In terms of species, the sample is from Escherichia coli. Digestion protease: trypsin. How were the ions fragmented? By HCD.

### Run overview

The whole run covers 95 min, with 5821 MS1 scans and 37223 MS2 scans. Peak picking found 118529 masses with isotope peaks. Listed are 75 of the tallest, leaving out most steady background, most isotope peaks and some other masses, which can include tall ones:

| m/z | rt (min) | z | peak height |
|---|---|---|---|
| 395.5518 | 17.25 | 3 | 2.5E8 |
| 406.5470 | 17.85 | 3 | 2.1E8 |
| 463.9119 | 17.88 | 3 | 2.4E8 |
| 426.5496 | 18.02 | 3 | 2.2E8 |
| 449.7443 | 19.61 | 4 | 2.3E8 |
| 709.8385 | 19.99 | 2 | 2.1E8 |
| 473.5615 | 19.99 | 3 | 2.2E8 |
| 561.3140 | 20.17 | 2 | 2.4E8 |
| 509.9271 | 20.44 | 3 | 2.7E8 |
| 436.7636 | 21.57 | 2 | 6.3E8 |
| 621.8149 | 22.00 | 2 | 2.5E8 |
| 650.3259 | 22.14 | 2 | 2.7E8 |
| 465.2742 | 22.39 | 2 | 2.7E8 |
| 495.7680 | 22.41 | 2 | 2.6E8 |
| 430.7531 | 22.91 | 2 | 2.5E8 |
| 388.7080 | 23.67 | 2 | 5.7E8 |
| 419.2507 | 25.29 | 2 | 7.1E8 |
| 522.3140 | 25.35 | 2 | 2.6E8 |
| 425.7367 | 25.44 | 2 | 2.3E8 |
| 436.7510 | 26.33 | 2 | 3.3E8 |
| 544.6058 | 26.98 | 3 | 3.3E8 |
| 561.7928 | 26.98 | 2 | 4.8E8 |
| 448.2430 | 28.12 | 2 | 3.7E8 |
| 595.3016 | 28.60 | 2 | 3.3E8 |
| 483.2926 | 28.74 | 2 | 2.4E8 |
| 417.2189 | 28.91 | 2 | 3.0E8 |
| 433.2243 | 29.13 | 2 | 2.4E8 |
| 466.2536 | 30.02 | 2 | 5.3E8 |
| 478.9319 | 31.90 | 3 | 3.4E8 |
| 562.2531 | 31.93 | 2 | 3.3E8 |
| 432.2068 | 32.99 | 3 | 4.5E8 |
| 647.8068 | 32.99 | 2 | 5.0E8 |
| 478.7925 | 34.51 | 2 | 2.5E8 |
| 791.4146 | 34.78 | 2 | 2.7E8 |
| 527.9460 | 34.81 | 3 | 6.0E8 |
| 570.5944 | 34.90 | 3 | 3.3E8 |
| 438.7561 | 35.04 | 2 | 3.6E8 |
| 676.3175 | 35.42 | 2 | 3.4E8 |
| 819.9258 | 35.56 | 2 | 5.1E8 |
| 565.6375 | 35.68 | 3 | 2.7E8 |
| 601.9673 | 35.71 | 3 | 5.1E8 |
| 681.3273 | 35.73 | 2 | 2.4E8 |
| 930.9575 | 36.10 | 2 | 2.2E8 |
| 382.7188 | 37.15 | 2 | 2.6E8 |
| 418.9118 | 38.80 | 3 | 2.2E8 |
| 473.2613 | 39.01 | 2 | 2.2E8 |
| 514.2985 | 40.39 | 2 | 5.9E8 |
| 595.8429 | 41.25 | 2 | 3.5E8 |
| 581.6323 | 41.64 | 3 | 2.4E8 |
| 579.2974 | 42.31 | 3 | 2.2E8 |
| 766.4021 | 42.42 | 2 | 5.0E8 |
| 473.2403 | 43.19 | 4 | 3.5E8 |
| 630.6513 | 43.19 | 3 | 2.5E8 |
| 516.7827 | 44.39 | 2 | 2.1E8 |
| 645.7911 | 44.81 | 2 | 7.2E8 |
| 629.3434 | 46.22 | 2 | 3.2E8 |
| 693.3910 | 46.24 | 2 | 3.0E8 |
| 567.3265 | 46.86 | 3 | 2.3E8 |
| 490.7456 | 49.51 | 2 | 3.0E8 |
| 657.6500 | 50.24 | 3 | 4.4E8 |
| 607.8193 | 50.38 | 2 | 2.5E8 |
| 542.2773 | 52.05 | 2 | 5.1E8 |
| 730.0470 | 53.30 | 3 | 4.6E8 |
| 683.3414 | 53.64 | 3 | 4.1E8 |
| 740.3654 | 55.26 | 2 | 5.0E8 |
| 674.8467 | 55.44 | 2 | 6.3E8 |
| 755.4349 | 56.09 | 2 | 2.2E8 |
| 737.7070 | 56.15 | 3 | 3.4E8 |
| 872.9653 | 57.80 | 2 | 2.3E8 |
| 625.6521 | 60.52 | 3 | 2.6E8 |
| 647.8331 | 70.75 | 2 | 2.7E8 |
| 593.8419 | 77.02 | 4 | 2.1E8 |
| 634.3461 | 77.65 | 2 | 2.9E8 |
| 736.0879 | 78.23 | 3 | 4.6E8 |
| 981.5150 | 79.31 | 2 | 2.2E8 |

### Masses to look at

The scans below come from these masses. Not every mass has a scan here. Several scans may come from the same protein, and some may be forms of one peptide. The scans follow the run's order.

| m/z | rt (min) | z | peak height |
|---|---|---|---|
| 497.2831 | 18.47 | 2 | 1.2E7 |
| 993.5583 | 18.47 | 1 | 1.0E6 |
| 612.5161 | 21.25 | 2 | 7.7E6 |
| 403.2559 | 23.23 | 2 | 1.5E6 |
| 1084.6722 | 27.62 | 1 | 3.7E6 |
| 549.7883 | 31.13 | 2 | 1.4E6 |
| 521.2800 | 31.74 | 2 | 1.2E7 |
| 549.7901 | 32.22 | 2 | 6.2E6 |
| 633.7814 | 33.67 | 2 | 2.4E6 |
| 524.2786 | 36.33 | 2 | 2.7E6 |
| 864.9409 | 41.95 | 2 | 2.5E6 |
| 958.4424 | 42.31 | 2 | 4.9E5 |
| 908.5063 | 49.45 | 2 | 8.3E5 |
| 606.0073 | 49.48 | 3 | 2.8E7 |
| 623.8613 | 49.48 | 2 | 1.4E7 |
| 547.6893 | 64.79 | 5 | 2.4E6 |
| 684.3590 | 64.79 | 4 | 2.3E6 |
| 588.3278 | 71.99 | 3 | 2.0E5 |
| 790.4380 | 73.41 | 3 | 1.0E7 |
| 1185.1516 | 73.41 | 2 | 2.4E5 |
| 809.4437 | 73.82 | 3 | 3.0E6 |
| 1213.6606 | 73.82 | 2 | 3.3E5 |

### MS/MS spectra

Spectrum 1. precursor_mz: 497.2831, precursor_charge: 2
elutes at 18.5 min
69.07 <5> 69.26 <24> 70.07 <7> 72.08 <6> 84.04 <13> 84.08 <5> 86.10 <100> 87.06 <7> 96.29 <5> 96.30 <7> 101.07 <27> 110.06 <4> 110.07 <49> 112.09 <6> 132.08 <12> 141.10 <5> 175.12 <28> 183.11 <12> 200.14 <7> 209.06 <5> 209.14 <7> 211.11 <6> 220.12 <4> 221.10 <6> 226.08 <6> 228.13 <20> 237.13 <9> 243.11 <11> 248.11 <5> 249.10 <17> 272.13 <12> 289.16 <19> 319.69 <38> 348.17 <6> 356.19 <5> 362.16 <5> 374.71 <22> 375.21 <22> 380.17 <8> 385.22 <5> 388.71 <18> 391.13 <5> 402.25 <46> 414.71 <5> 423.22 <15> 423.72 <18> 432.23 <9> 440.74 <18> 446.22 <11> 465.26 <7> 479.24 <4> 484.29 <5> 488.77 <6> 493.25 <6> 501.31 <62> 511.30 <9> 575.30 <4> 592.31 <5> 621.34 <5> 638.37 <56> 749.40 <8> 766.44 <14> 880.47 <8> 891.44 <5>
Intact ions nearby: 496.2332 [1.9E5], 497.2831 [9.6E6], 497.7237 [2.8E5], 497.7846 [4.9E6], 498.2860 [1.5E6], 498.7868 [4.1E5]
Fragment matches: 86.10 L/I immonium, 501.31 y4+, 638.37 y5+, 110.07 H immonium, 402.25 y3+, 319.69 y5++, 175.12 y1+, 101.07 Q immonium, 375.21 y6-NH3++, 228.13 b2+, 289.16 y2+, 440.74 y7++, 766.44 y6+, 84.04 Q-NH3 immonium, 272.13 y2-NH3+, 243.11 int(NQ), 432.23 y7-NH3++, 237.13 int(HV), 380.17 int(NQH), 749.40 y6-NH3+, 880.47 y7+, 87.06 N immonium, 465.26 a4+, 209.14 int(HV-CO), 200.14 a2+, 112.09 R-NH3 immonium, 211.11 b2-NH3+, 72.08 V immonium, 488.77 p-NH3++, 493.25 b4+, 592.31 b5+, 621.34 y5-NH3+, 356.19 b3+, 385.22 y3-NH3+, 484.29 y4-NH3+, 479.24 int(NQHV)
Suggested sequence: INQHVINR, 0.99
From: Anaerobic glycerol-3-phosphate dehydrogenase subunit A (glpA, P0A9C1)

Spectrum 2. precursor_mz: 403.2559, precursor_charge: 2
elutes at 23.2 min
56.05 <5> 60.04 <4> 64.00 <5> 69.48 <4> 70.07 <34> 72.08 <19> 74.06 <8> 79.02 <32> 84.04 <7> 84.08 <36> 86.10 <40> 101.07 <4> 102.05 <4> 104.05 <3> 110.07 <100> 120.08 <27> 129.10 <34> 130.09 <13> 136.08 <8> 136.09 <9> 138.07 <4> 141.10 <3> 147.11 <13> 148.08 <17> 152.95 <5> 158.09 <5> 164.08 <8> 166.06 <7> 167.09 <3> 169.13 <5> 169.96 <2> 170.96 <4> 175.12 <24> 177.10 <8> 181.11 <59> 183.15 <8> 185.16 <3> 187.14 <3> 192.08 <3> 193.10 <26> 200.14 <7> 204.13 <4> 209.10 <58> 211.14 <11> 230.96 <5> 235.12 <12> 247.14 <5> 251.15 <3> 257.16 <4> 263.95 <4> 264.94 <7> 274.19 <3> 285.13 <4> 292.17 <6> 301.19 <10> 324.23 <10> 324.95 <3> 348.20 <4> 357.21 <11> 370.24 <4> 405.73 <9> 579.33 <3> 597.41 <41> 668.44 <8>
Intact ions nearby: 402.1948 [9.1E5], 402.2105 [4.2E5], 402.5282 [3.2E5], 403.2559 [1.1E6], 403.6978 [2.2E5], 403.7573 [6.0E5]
Fragment matches: 110.07 H immonium, 181.11 a2+, 209.10 b2+, 597.41 y5+, 86.10 L/I immonium, 70.07 P immonium, 175.12 y1+, 72.08 V immonium, 211.14 int(PL), 324.23 int(PLL), 668.44 y6+, 183.15 int(PL-CO), 158.09 y1-NH3+, 257.16 y2-NH3+, 370.24 y3-NH3+, 274.19 y2+
Suggested sequence: HAPLLVR, 0.98
From: Intermembrane phospholipid transport system permease protein MlaE (mlaE, P64608)

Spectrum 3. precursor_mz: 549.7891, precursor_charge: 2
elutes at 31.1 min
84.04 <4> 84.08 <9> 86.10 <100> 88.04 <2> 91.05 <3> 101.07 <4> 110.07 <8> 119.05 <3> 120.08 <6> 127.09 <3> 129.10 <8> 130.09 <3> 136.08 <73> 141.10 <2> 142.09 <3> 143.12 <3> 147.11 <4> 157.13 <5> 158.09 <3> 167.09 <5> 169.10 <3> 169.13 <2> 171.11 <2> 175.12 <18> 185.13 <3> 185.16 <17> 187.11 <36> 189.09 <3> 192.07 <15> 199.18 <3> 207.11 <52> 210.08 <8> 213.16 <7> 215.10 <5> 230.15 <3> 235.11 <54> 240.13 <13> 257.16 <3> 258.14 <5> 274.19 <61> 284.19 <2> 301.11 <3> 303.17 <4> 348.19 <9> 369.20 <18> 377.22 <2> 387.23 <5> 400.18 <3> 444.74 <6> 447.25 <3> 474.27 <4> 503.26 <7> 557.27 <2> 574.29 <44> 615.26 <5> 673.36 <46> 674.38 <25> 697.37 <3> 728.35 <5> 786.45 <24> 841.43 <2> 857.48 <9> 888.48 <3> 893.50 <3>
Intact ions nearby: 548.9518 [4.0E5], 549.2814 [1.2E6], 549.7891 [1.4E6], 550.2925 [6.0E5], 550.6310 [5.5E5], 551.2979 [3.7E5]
Fragment matches: 86.10 L/I immonium, 369.20 y2+, 175.12 y1+, 240.13 b3-H2O+, 110.07 H immonium, 258.14 b3+, 728.35 y5+, 615.26 y4+, 230.15 a3+, 158.09 y1-NH3+, 88.04 D immonium, 841.43 y6+
Suggested sequence: GSLLIMDH(cam)R, 0.65
From: Anaerobic glycerol-3-phosphate dehydrogenase subunit A (glpA, P0A9C1), if the peptide is right

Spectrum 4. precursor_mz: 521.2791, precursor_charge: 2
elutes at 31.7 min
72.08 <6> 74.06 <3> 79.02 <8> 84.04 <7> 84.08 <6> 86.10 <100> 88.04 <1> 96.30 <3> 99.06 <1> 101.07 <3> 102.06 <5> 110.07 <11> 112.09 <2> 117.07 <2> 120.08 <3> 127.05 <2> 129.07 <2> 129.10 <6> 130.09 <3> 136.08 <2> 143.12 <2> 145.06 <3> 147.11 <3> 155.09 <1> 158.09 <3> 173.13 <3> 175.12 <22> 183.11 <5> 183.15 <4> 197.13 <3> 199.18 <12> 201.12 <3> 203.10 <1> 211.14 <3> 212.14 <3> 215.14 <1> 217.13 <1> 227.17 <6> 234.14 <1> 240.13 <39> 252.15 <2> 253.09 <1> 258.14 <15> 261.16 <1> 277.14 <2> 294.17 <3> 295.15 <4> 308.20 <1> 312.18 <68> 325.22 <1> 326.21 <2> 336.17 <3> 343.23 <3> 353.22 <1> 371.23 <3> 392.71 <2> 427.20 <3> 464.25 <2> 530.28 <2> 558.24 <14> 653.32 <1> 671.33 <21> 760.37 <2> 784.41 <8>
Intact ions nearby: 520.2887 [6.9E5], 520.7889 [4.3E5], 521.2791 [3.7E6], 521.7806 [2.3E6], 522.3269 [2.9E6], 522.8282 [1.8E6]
Fragment matches: 86.10 L/I immonium, 312.18 y2+, 240.13 b3-H2O+, 175.12 y1+, 671.33 y5+, 258.14 b3+, 558.24 y4+, 199.18 int(LL-CO), 110.07 H immonium, 784.41 y6+, 227.17 int(LL), 183.11 int(SL-H2O), 295.15 y2-NH3+, 343.23 a4+, 371.23 b4+, 201.12 int(SL), 427.20 y3+, 294.17 y2-H2O+, 145.06 b2+, 336.17 y5++, 173.13 int(SL-CO), 158.09 y1-NH3+, 127.05 b2-H2O+, 392.71 y6++, 112.09 R-NH3 immonium, 117.07 a2+, 88.04 D immonium, 353.22 b4-H2O+, 253.09 int(DH), 653.32 y5-H2O+
Suggested sequence: GSLLIMDHR, 0.99
From: Anaerobic glycerol-3-phosphate dehydrogenase subunit A (glpA, P0A9C1)

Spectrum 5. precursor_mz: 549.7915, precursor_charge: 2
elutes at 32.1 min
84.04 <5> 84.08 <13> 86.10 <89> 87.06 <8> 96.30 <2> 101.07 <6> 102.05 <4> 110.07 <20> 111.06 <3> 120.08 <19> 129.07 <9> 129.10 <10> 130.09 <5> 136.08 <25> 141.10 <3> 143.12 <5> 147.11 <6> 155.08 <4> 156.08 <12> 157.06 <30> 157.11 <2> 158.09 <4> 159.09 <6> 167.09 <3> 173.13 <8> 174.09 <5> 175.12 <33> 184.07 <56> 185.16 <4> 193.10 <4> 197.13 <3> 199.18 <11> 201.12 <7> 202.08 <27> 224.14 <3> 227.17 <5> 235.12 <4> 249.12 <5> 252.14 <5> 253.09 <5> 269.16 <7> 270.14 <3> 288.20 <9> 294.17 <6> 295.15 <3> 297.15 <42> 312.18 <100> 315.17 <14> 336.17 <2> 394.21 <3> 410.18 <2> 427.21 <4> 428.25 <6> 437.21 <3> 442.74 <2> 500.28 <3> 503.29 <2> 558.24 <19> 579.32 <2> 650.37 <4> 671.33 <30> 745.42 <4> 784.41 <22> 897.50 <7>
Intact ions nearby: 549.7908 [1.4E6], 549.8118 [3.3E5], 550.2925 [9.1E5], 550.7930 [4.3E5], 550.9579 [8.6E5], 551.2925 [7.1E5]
Against scan 4, this peptide measures about 57.02 Da heavier. Shared peaks include scan 4's y1+, y2+, y3+, y4+, y5+, y5++ and y6+. Moved by the same mass: that scan's b2+ to 202.08, b3+ to 315.17, b4+ to 428.25.
Fragment matches: 312.18 y2+, 86.10 L/I immonium, 184.07 b2-H2O+, 297.15 b3-H2O+, 175.12 y1+, 671.33 y5+, 202.08 b2+, 784.41 y6+, 110.07 H immonium, 558.24 y4+, 315.17 b3+, 199.18 int(LL-CO), 173.13 int(SL-CO), 87.06 a1+, 897.50 y7+, 201.12 int(SL), 428.25 b4+, 294.17 y2-H2O+, 227.17 int(LL), 174.09 a2+, 253.09 int(DH), 158.09 y1-NH3+, 427.21 y3+, 295.15 y2-NH3+, 157.11 y1-H2O+, 410.18 y3-NH3+, 336.17 y5++
Suggested sequence: (cam)-GSLLIMDHR, 0.75
From: Anaerobic glycerol-3-phosphate dehydrogenase subunit A (glpA, P0A9C1), if the peptide is right

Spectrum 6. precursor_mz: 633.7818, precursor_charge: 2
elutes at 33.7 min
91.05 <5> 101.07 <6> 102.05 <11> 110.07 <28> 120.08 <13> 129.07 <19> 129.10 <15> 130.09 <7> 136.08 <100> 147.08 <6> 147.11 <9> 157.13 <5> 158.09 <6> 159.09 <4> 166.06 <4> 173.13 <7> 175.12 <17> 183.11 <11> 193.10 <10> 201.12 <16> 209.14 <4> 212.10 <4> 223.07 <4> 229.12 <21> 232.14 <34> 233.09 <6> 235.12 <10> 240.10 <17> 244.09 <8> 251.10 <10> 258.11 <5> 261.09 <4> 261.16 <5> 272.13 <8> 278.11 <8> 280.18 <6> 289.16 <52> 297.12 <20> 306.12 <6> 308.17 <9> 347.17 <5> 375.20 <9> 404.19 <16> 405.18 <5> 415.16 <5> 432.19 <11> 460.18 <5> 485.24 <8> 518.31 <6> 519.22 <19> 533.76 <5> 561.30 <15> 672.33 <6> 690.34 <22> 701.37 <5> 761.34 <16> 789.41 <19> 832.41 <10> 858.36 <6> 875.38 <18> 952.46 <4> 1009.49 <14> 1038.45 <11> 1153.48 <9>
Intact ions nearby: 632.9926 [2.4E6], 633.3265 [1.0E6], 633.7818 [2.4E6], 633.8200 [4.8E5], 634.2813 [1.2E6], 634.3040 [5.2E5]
Fragment matches: 136.08 Y immonium, 289.16 y2+, 229.12 b2+, 519.22 y4+, 875.38 y7+, 175.12 y1+, 201.12 a2+, 761.34 y6+, 404.19 y3+, 1038.45 y8+, 102.05 E immonium, 1153.48 y9+, 278.11 int(YN), 272.13 y2-NH3+, 244.09 int(NE), 158.09 y1-NH3+, 858.36 y7-NH3+
Suggested sequence: IDYNEIDDNR, 0.99
From: Anaerobic glycerol-3-phosphate dehydrogenase subunit A (glpA, P0A9C1)

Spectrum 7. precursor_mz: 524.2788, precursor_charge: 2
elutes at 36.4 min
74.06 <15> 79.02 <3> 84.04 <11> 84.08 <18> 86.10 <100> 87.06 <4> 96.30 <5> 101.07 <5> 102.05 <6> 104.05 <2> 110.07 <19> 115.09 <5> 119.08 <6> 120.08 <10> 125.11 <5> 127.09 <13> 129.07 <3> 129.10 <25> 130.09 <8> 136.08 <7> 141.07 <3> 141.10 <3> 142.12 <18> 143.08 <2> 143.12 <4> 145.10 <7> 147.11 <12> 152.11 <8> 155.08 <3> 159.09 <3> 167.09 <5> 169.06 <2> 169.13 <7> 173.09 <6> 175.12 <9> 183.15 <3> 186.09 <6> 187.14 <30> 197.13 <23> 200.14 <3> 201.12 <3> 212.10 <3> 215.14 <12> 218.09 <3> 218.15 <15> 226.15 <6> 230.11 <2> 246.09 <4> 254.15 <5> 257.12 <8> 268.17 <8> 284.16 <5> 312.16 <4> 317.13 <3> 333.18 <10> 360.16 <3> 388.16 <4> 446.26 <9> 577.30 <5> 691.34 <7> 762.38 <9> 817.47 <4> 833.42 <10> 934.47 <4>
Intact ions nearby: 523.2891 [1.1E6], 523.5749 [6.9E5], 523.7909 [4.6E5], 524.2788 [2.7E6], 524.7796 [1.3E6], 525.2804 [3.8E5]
Fragment matches: 86.10 L/I immonium, 187.14 a2+, 129.10 y1-H2O+, 197.13 b2-H2O+, 84.08 K-NH3 immonium, 218.15 y2+, 74.06 T immonium, 215.14 b2+, 147.11 y1+, 833.42 y8+, 333.18 y3+, 446.26 y4+, 762.38 y7+, 257.12 int(AAN), 268.17 b3-H2O+, 130.09 y1-NH3+, 691.34 y6+, 145.10 int(TA-CO), 186.09 int(AN), 173.09 int(TA), 115.09 int(AA-CO), 577.30 y5+, 934.47 y9+, 87.06 N immonium, 246.09 int(NM), 388.16 int(AANM), 317.13 int(ANM), 200.14 y2-H2O+, 218.09 int(NM-CO), 155.08 int(TA-H2O), 201.12 y2-NH3+, 104.05 M immonium, 143.08 int(AA)
Suggested sequence: LTAANMLDAK, 0.99
From: Anaerobic glycerol-3-phosphate dehydrogenase subunit A (glpA, P0A9C1)

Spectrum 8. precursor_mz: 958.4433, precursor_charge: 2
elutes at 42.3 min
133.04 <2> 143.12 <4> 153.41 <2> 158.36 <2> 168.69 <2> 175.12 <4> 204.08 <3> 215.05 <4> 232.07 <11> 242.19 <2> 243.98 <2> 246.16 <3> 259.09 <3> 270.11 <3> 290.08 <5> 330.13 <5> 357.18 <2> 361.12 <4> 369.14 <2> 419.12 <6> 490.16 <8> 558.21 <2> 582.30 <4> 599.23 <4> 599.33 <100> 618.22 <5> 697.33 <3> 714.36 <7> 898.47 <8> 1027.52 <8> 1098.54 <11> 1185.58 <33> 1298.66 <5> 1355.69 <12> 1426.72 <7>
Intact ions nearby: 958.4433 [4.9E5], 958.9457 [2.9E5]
Fragment matches: 599.33 y5+, 1185.58 y11+, 1355.69 y13+, 232.07 b2+, 1098.54 y10+, 1027.52 y9+, 490.16 b4+, 898.47 y8+, 1426.72 y14+, 714.36 y6+, 419.12 int(C(cam)EE), 290.08 int(C(cam)E), 1298.66 y12+, 618.22 b6+, 330.13 int(EEA), 175.12 y1+, 582.30 y5-NH3+, 361.12 b3+, 259.09 int(EE), 246.16 y2+, 204.08 a2+, 133.04 C(cam) immonium
Suggested sequence: AC(cam)EEAGISAEAIDPQQAR, 0.99
From: Anaerobic glycerol-3-phosphate dehydrogenase subunit A (glpA, P0A9C1)

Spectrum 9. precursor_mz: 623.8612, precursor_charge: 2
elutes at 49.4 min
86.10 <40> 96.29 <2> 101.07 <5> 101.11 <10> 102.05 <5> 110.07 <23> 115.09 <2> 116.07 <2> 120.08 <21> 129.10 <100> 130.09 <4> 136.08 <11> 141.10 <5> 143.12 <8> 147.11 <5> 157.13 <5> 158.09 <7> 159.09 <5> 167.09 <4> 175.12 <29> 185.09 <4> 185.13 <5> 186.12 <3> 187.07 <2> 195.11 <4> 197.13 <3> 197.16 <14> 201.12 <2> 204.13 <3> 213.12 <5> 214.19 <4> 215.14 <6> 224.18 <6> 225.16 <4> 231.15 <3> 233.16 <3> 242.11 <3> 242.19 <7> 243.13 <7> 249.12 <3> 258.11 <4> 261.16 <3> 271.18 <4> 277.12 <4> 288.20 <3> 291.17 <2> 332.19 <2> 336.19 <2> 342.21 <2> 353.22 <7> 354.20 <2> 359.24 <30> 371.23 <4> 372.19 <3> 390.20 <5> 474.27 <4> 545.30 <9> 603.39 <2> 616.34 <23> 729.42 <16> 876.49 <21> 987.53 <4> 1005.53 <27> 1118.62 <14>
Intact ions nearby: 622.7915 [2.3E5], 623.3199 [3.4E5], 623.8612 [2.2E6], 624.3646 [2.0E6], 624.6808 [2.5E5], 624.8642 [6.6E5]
Fragment matches: 86.10 L/I immonium, 359.24 y3+, 175.12 y1+, 1005.53 y9+, 616.34 y6+, 120.08 F immonium, 876.49 y8+, 729.42 y7+, 1118.62 y10+, 101.11 a1+, 545.30 y5+, 242.19 b2+, 243.13 int(LE), 158.09 y1-NH3+, 353.22 b3-H2O+, 224.18 b2-H2O+, 215.14 int(LE-CO), 390.20 int(LEF), 185.13 int(LA), 102.05 E immonium, 157.13 int(LA-CO), 474.27 y4+, 271.18 y2-NH3+, 371.23 b3+, 258.11 int(AAD), 225.16 b2-NH3+, 277.12 int(EF), 214.19 a2+, 987.53 y9-H2O+, 249.12 int(EF-CO), 261.16 int(FL), 233.16 int(FL-CO), 288.20 y2+, 372.19 int(LEF-H2O), 354.20 b3-NH3+, 342.21 y3-NH3+, 187.07 int(AD)
Suggested sequence: KLEFLAADALR, 0.99
From: D-cysteine desulfhydrase (dcyD, Q8XBC7)

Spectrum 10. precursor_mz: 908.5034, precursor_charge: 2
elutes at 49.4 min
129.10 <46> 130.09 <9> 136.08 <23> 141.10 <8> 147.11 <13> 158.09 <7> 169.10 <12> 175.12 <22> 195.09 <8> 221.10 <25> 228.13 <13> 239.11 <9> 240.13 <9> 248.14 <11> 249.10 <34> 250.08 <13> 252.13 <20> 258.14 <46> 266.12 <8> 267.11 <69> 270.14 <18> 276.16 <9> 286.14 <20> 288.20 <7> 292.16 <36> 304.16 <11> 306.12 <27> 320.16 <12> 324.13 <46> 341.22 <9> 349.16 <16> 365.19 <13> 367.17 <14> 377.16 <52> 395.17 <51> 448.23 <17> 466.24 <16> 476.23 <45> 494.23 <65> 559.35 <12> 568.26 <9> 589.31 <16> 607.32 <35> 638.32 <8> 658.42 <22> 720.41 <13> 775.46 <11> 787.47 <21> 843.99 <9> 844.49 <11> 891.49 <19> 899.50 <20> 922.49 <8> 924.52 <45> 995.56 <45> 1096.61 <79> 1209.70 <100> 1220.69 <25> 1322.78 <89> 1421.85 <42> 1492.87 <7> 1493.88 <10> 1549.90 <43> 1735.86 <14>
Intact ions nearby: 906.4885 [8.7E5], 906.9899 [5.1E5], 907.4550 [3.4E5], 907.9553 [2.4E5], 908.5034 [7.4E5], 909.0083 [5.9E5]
Fragment matches: 1209.70 y11+, 1322.78 y12+, 1096.61 y10+, 267.11 b2+, 494.23 b5+, 377.16 b4-H2O+, 395.17 b4+, 258.14 int(VTG), 324.13 b3+, 924.52 y8+, 476.23 b5-H2O+, 995.56 y9+, 1549.90 y15+, 1421.85 y13+, 607.32 b6+, 249.10 b2-H2O+, 306.12 b3-H2O+, 175.12 y1+, 658.42 y6+, 787.47 y7+, 899.50 p-H2O++, 466.24 a5+, 589.31 b6-H2O+, 367.17 a4+, 365.19 int(HGAV), 720.41 b7+, 228.13 int(GAV), 559.35 y5+, 775.46 y15++, 844.49 y16++ iso1, 1493.88 y14+ iso1, 240.13 int(VTG-H2O), 239.11 a2+, 341.22 int(GAVI), 843.99 y16++, 266.12 int(HGA), 195.09 int(HG), 288.20 y2+, 1492.87 y14+, 158.09 y1-NH3+
Suggested sequence: EHGAVILTAHEVTGLIR, 0.99
From: Anaerobic glycerol-3-phosphate dehydrogenase subunit A (glpA, P0A9C1)

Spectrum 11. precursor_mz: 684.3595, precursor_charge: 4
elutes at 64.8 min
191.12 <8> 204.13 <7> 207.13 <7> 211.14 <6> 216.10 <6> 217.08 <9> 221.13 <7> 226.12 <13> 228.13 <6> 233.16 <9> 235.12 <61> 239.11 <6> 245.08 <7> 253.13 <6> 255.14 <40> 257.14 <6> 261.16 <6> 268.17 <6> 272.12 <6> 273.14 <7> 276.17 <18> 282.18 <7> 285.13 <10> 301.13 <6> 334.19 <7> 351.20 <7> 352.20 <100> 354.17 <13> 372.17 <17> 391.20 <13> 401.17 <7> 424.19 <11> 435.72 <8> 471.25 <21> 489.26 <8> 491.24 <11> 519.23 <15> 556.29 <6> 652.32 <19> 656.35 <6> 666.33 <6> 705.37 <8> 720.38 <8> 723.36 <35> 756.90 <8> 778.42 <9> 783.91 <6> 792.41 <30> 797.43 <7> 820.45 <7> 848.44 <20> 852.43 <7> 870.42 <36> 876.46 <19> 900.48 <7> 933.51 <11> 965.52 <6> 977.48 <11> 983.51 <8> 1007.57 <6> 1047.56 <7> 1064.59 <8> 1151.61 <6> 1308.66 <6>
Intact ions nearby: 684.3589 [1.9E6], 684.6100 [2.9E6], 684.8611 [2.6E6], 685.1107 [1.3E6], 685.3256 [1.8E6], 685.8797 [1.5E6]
Fragment matches: 352.20 y3+, 235.12 int(HP), 255.14 y2+, 870.42 y7+, 723.36 y6+, 792.41 b15++, 471.25 y4-H2O+, 876.46 b17++, 652.32 y5+, 276.17 b2+, 372.17 int(AYH), 519.23 int(FAYH), 391.20 b3+, 226.12 int(GAP), 233.16 int(LF-CO), 217.08 int(DE-CO), 489.26 y4+, 756.90 b14++, 435.72 y7++, 983.51 y8+, 245.08 int(DE), 273.14 int(YH-CO), 900.48 b8+, 334.19 y3-H2O+, 1047.56 b9+, 282.18 int(PAL), 239.11 int(HT), 268.17 int(GPI), 211.14 int(PI), 301.13 int(YH), 216.10 int(TGG), 965.52 y18-H2O++, 261.16 int(LF)
Suggested sequence: FKDEGPILFIHTGGAPALFAYHPHV, 0.99
From: D-cysteine desulfhydrase (dcyD, Q8XBC7)

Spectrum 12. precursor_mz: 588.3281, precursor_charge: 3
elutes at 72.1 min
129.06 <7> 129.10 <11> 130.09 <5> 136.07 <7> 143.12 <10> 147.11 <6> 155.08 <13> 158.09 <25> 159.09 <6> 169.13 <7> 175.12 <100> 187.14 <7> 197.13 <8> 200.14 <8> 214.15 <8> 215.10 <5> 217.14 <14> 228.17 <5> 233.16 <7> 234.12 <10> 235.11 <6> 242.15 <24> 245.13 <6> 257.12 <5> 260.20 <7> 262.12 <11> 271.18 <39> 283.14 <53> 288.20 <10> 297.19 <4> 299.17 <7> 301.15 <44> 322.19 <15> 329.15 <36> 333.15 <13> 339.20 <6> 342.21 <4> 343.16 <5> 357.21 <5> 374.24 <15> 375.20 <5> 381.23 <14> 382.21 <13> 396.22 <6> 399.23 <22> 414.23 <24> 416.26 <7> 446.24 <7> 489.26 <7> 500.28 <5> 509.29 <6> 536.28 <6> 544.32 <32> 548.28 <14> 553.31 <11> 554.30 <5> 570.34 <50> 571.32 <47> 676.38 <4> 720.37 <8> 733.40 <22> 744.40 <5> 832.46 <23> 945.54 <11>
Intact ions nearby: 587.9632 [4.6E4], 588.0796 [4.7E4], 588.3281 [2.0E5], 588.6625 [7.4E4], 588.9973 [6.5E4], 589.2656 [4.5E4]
Fragment matches: 175.12 y1+, 158.09 y1-NH3+, 242.15 b3+, 832.46 y7+, 733.40 y6+, 322.19 y2+, 548.28 y4+, 333.15 int(FNA), 945.54 y8+, 214.15 a3+, 129.06 b2+, 299.17 int(NAL), 446.24 int(LFNA), 500.28 y9-NH3++, 375.20 int(LFN), 676.38 y5+
Suggested sequence: AGLMLFNALVGKPEFR, 0.99
From: Intermembrane phospholipid transport system permease protein MlaE (mlaE, P64608)

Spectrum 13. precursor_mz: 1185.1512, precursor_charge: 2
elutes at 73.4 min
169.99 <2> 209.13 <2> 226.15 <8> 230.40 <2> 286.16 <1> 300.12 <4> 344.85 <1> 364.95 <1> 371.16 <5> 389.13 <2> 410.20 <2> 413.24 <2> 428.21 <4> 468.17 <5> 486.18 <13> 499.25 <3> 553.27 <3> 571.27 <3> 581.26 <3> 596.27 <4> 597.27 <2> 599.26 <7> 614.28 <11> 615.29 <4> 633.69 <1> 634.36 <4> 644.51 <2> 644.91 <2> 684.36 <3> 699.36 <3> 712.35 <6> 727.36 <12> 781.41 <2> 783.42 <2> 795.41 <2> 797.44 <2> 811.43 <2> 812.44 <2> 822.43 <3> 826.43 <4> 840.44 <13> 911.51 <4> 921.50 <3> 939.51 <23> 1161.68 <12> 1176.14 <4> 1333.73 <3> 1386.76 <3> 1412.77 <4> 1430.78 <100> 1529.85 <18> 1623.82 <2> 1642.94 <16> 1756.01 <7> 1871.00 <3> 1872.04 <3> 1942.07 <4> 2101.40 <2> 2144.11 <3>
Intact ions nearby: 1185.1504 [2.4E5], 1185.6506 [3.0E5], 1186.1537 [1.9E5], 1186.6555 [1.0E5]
Fragment matches: 1430.78 y14+, 939.51 b9+, 1529.85 y15+, 1642.94 y16+, 840.44 b8+, 486.18 int(PSDAD), 1161.68 y11+, 727.36 b7+, 614.28 b6+, 226.15 b2+, 1756.01 y17+, 599.26 int(PSDADI), 371.16 int(PSDA), 1412.77 y14-H2O+, 300.12 int(PSD), 634.36 y6+, 596.27 b6-H2O+, 911.51 a9+, 428.21 b4+, 1942.07 y19+, 1176.14 p-H2O++, 2144.11 y21+, 699.36 a7+, 1333.73 y13+, 571.27 int(PGDTIS), 921.50 b9-H2O+, 822.43 b8-H2O+, 499.25 b5+, 209.13 b2-NH3+, 413.24 int(ADIL), 410.20 b4-H2O+, 389.13 int(SDAD)
Suggested sequence: KPSDADILVPGDTISLIGTTSLR, 0.90
From: Anaerobic glycerol-3-phosphate dehydrogenase subunit A (glpA, P0A9C1)

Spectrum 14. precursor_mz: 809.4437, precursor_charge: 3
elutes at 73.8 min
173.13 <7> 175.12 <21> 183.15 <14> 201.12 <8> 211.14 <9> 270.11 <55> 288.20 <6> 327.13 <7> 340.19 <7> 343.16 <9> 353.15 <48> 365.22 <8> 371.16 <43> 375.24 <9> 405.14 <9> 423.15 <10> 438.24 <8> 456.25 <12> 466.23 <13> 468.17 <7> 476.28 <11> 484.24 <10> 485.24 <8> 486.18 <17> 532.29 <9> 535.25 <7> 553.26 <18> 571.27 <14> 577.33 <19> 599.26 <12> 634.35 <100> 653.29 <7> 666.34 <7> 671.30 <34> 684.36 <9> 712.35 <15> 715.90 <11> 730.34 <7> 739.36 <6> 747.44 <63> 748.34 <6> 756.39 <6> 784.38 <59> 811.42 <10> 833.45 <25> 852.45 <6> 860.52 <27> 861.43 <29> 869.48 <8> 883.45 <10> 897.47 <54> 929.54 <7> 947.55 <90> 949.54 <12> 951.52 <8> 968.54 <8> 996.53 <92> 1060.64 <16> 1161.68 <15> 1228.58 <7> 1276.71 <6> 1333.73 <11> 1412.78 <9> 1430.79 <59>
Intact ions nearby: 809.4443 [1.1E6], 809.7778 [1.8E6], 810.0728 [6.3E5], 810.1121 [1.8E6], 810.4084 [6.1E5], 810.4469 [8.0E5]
Against scan 13, this peptide measures about 57.02 Da heavier. Recurring here: scan 13's y6+, y11+, y13+ and y14+. Moved by the same mass: that scan's b4+ to 485.24, b6+ to 671.30, b7+ to 784.38, b8+ to 897.47, b9+ to 996.53.
Fragment matches: 634.35 y6+, 996.53 b9+, 947.55 y9+, 747.44 y7+, 1430.79 y14+, 784.38 b7+, 270.11 int(PGD), 897.47 b8+, 371.16 int(PSDA), 671.30 b6+, 860.52 y8+, 175.12 y1+, 577.33 y5+, 486.18 int(PSDAD), 1060.64 y10+, 1161.68 y11+, 571.27 int(PGDTIS), 715.90 y14++, 476.28 y4+, 1333.73 y13+, 484.24 int(PGDTI), 375.24 y3+, 1412.78 y14-H2O+, 869.48 a8+, 201.12 int(IS), 968.54 a9+, 485.24 b4+, 365.22 y7-H2O++, 653.29 b6-H2O+, 173.13 int(IS-CO), 929.54 y9-H2O+, 288.20 y2+, 1276.71 y12+, 756.39 a7+
Suggested sequence: (cam)-KPSDADILVPGDTISLIGTTSLR, 0.70
From: Anaerobic glycerol-3-phosphate dehydrogenase subunit A (glpA, P0A9C1), if the peptide is right

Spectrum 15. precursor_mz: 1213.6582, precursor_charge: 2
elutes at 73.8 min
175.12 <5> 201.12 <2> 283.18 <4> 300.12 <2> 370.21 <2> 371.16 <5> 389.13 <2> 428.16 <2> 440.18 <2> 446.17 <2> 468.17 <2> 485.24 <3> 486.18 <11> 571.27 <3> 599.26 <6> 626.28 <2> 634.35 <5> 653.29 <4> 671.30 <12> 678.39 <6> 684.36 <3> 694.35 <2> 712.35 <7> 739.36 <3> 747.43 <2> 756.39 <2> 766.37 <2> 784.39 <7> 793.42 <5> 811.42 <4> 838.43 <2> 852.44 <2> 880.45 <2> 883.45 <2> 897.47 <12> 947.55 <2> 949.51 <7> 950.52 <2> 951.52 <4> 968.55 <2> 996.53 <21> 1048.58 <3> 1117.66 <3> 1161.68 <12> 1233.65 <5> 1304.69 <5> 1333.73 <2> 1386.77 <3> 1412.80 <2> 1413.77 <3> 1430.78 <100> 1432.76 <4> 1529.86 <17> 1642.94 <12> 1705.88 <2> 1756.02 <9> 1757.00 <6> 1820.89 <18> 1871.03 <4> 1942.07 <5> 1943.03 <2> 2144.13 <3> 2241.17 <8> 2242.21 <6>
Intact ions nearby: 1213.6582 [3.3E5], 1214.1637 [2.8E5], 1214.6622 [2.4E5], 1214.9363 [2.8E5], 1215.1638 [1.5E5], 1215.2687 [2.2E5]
Against scan 13, this peptide measures about 57.01 Da heavier. Recurring here: that scan's y11+, y13+, y14+, y15+, y16+, y17+, y19+ and y21+. Moved by the same mass: that scan's b2+ to 283.18, b4+ to 485.24, b6+ to 671.30, b7+ to 784.39, b8+ to 897.47.
Fragment matches: 1430.78 y14+, 996.53 b9+, 1529.86 y15+, 897.47 b8+, 1642.94 y16+, 671.30 b6+, 1161.68 y11+, 486.18 int(PSDAD), 1756.02 y17+, 2241.17 y22+, 784.39 b7+, 634.35 y6+, 1942.07 y19+, 371.16 int(PSDA), 175.12 y1+, 1871.03 y18+, 283.18 b2+, 653.29 b6-H2O+, 571.27 int(PGDTIS), 1413.77 y14-NH3+, 485.24 b4+, 2144.13 y21+, 300.12 int(PSD), 968.55 a9+, 747.43 y7+, 1333.73 y13+, 947.55 y9+, 756.39 a7+, 880.45 b8-NH3+, 766.37 b7-H2O+, 389.13 int(SDAD), 370.21 b3+, 201.12 int(IS)
Suggested sequence: (cam)-KPSDADILVPGDTISLIGTTSLR, 0.75; or K(cam)PSDADILVPGDTISLIGTTSLR, 0.10
From: Anaerobic glycerol-3-phosphate dehydrogenase subunit A (glpA, P0A9C1)

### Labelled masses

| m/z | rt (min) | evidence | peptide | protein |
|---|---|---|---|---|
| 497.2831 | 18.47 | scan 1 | INQHVINR | glpA |
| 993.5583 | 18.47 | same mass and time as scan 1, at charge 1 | INQHVINR | glpA |
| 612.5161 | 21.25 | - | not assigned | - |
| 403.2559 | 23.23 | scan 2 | HAPLLVR | mlaE |
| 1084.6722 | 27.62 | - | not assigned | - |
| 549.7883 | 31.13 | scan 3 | GSLLIMDH(cam)R (uncertain) | glpA, if the peptide is right |
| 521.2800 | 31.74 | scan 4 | GSLLIMDHR | glpA |
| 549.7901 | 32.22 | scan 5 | (cam)-GSLLIMDHR (uncertain) | glpA, if the peptide is right |
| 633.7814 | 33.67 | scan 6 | IDYNEIDDNR | glpA |
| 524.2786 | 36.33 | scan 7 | LTAANMLDAK | glpA |
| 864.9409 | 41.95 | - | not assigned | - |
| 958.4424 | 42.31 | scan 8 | AC(cam)EEAGISAEAIDPQQAR | glpA |
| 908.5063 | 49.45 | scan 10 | EHGAVILTAHEVTGLIR | glpA |
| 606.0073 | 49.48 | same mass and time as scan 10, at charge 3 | EHGAVILTAHEVTGLIR | glpA |
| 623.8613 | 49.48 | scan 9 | KLEFLAADALR | dcyD |
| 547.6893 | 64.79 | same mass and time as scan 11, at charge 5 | FKDEGPILFIHTGGAPALFAYHPHV | dcyD |
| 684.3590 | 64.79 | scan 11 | FKDEGPILFIHTGGAPALFAYHPHV | dcyD |
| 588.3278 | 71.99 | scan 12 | AGLMLFNALVGKPEFR | mlaE |
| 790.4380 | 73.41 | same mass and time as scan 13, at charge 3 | KPSDADILVPGDTISLIGTTSLR | glpA |
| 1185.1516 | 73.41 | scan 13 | KPSDADILVPGDTISLIGTTSLR | glpA |
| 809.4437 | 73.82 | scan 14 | (cam)-KPSDADILVPGDTISLIGTTSLR (uncertain) | glpA, if the peptide is right |
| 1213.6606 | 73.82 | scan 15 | (cam)-KPSDADILVPGDTISLIGTTSLR (site uncertain) | glpA |

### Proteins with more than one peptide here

- Scans 1, 4, 6, 7, 8, 10, 13 and 15: 7 peptides of Anaerobic glycerol-3-phosphate dehydrogenase subunit A (glpA, P0A9C1). These scans cover residues 110-127, 153-179, 231-247 and 250-282 of its 542 residues. Scans 3, 5 and 14 may belong here too.
- Scans 2 and 12: 2 peptides of Intermembrane phospholipid transport system permease protein MlaE (mlaE, P64608). These scans cover residues 23-38 and 40-46 of its 260 residues.
- Scans 9 and 11: 2 peptides of D-cysteine desulfhydrase (dcyD, Q8XBC7). These scans cover residues 54-64 and 304-328 of its 328 residues.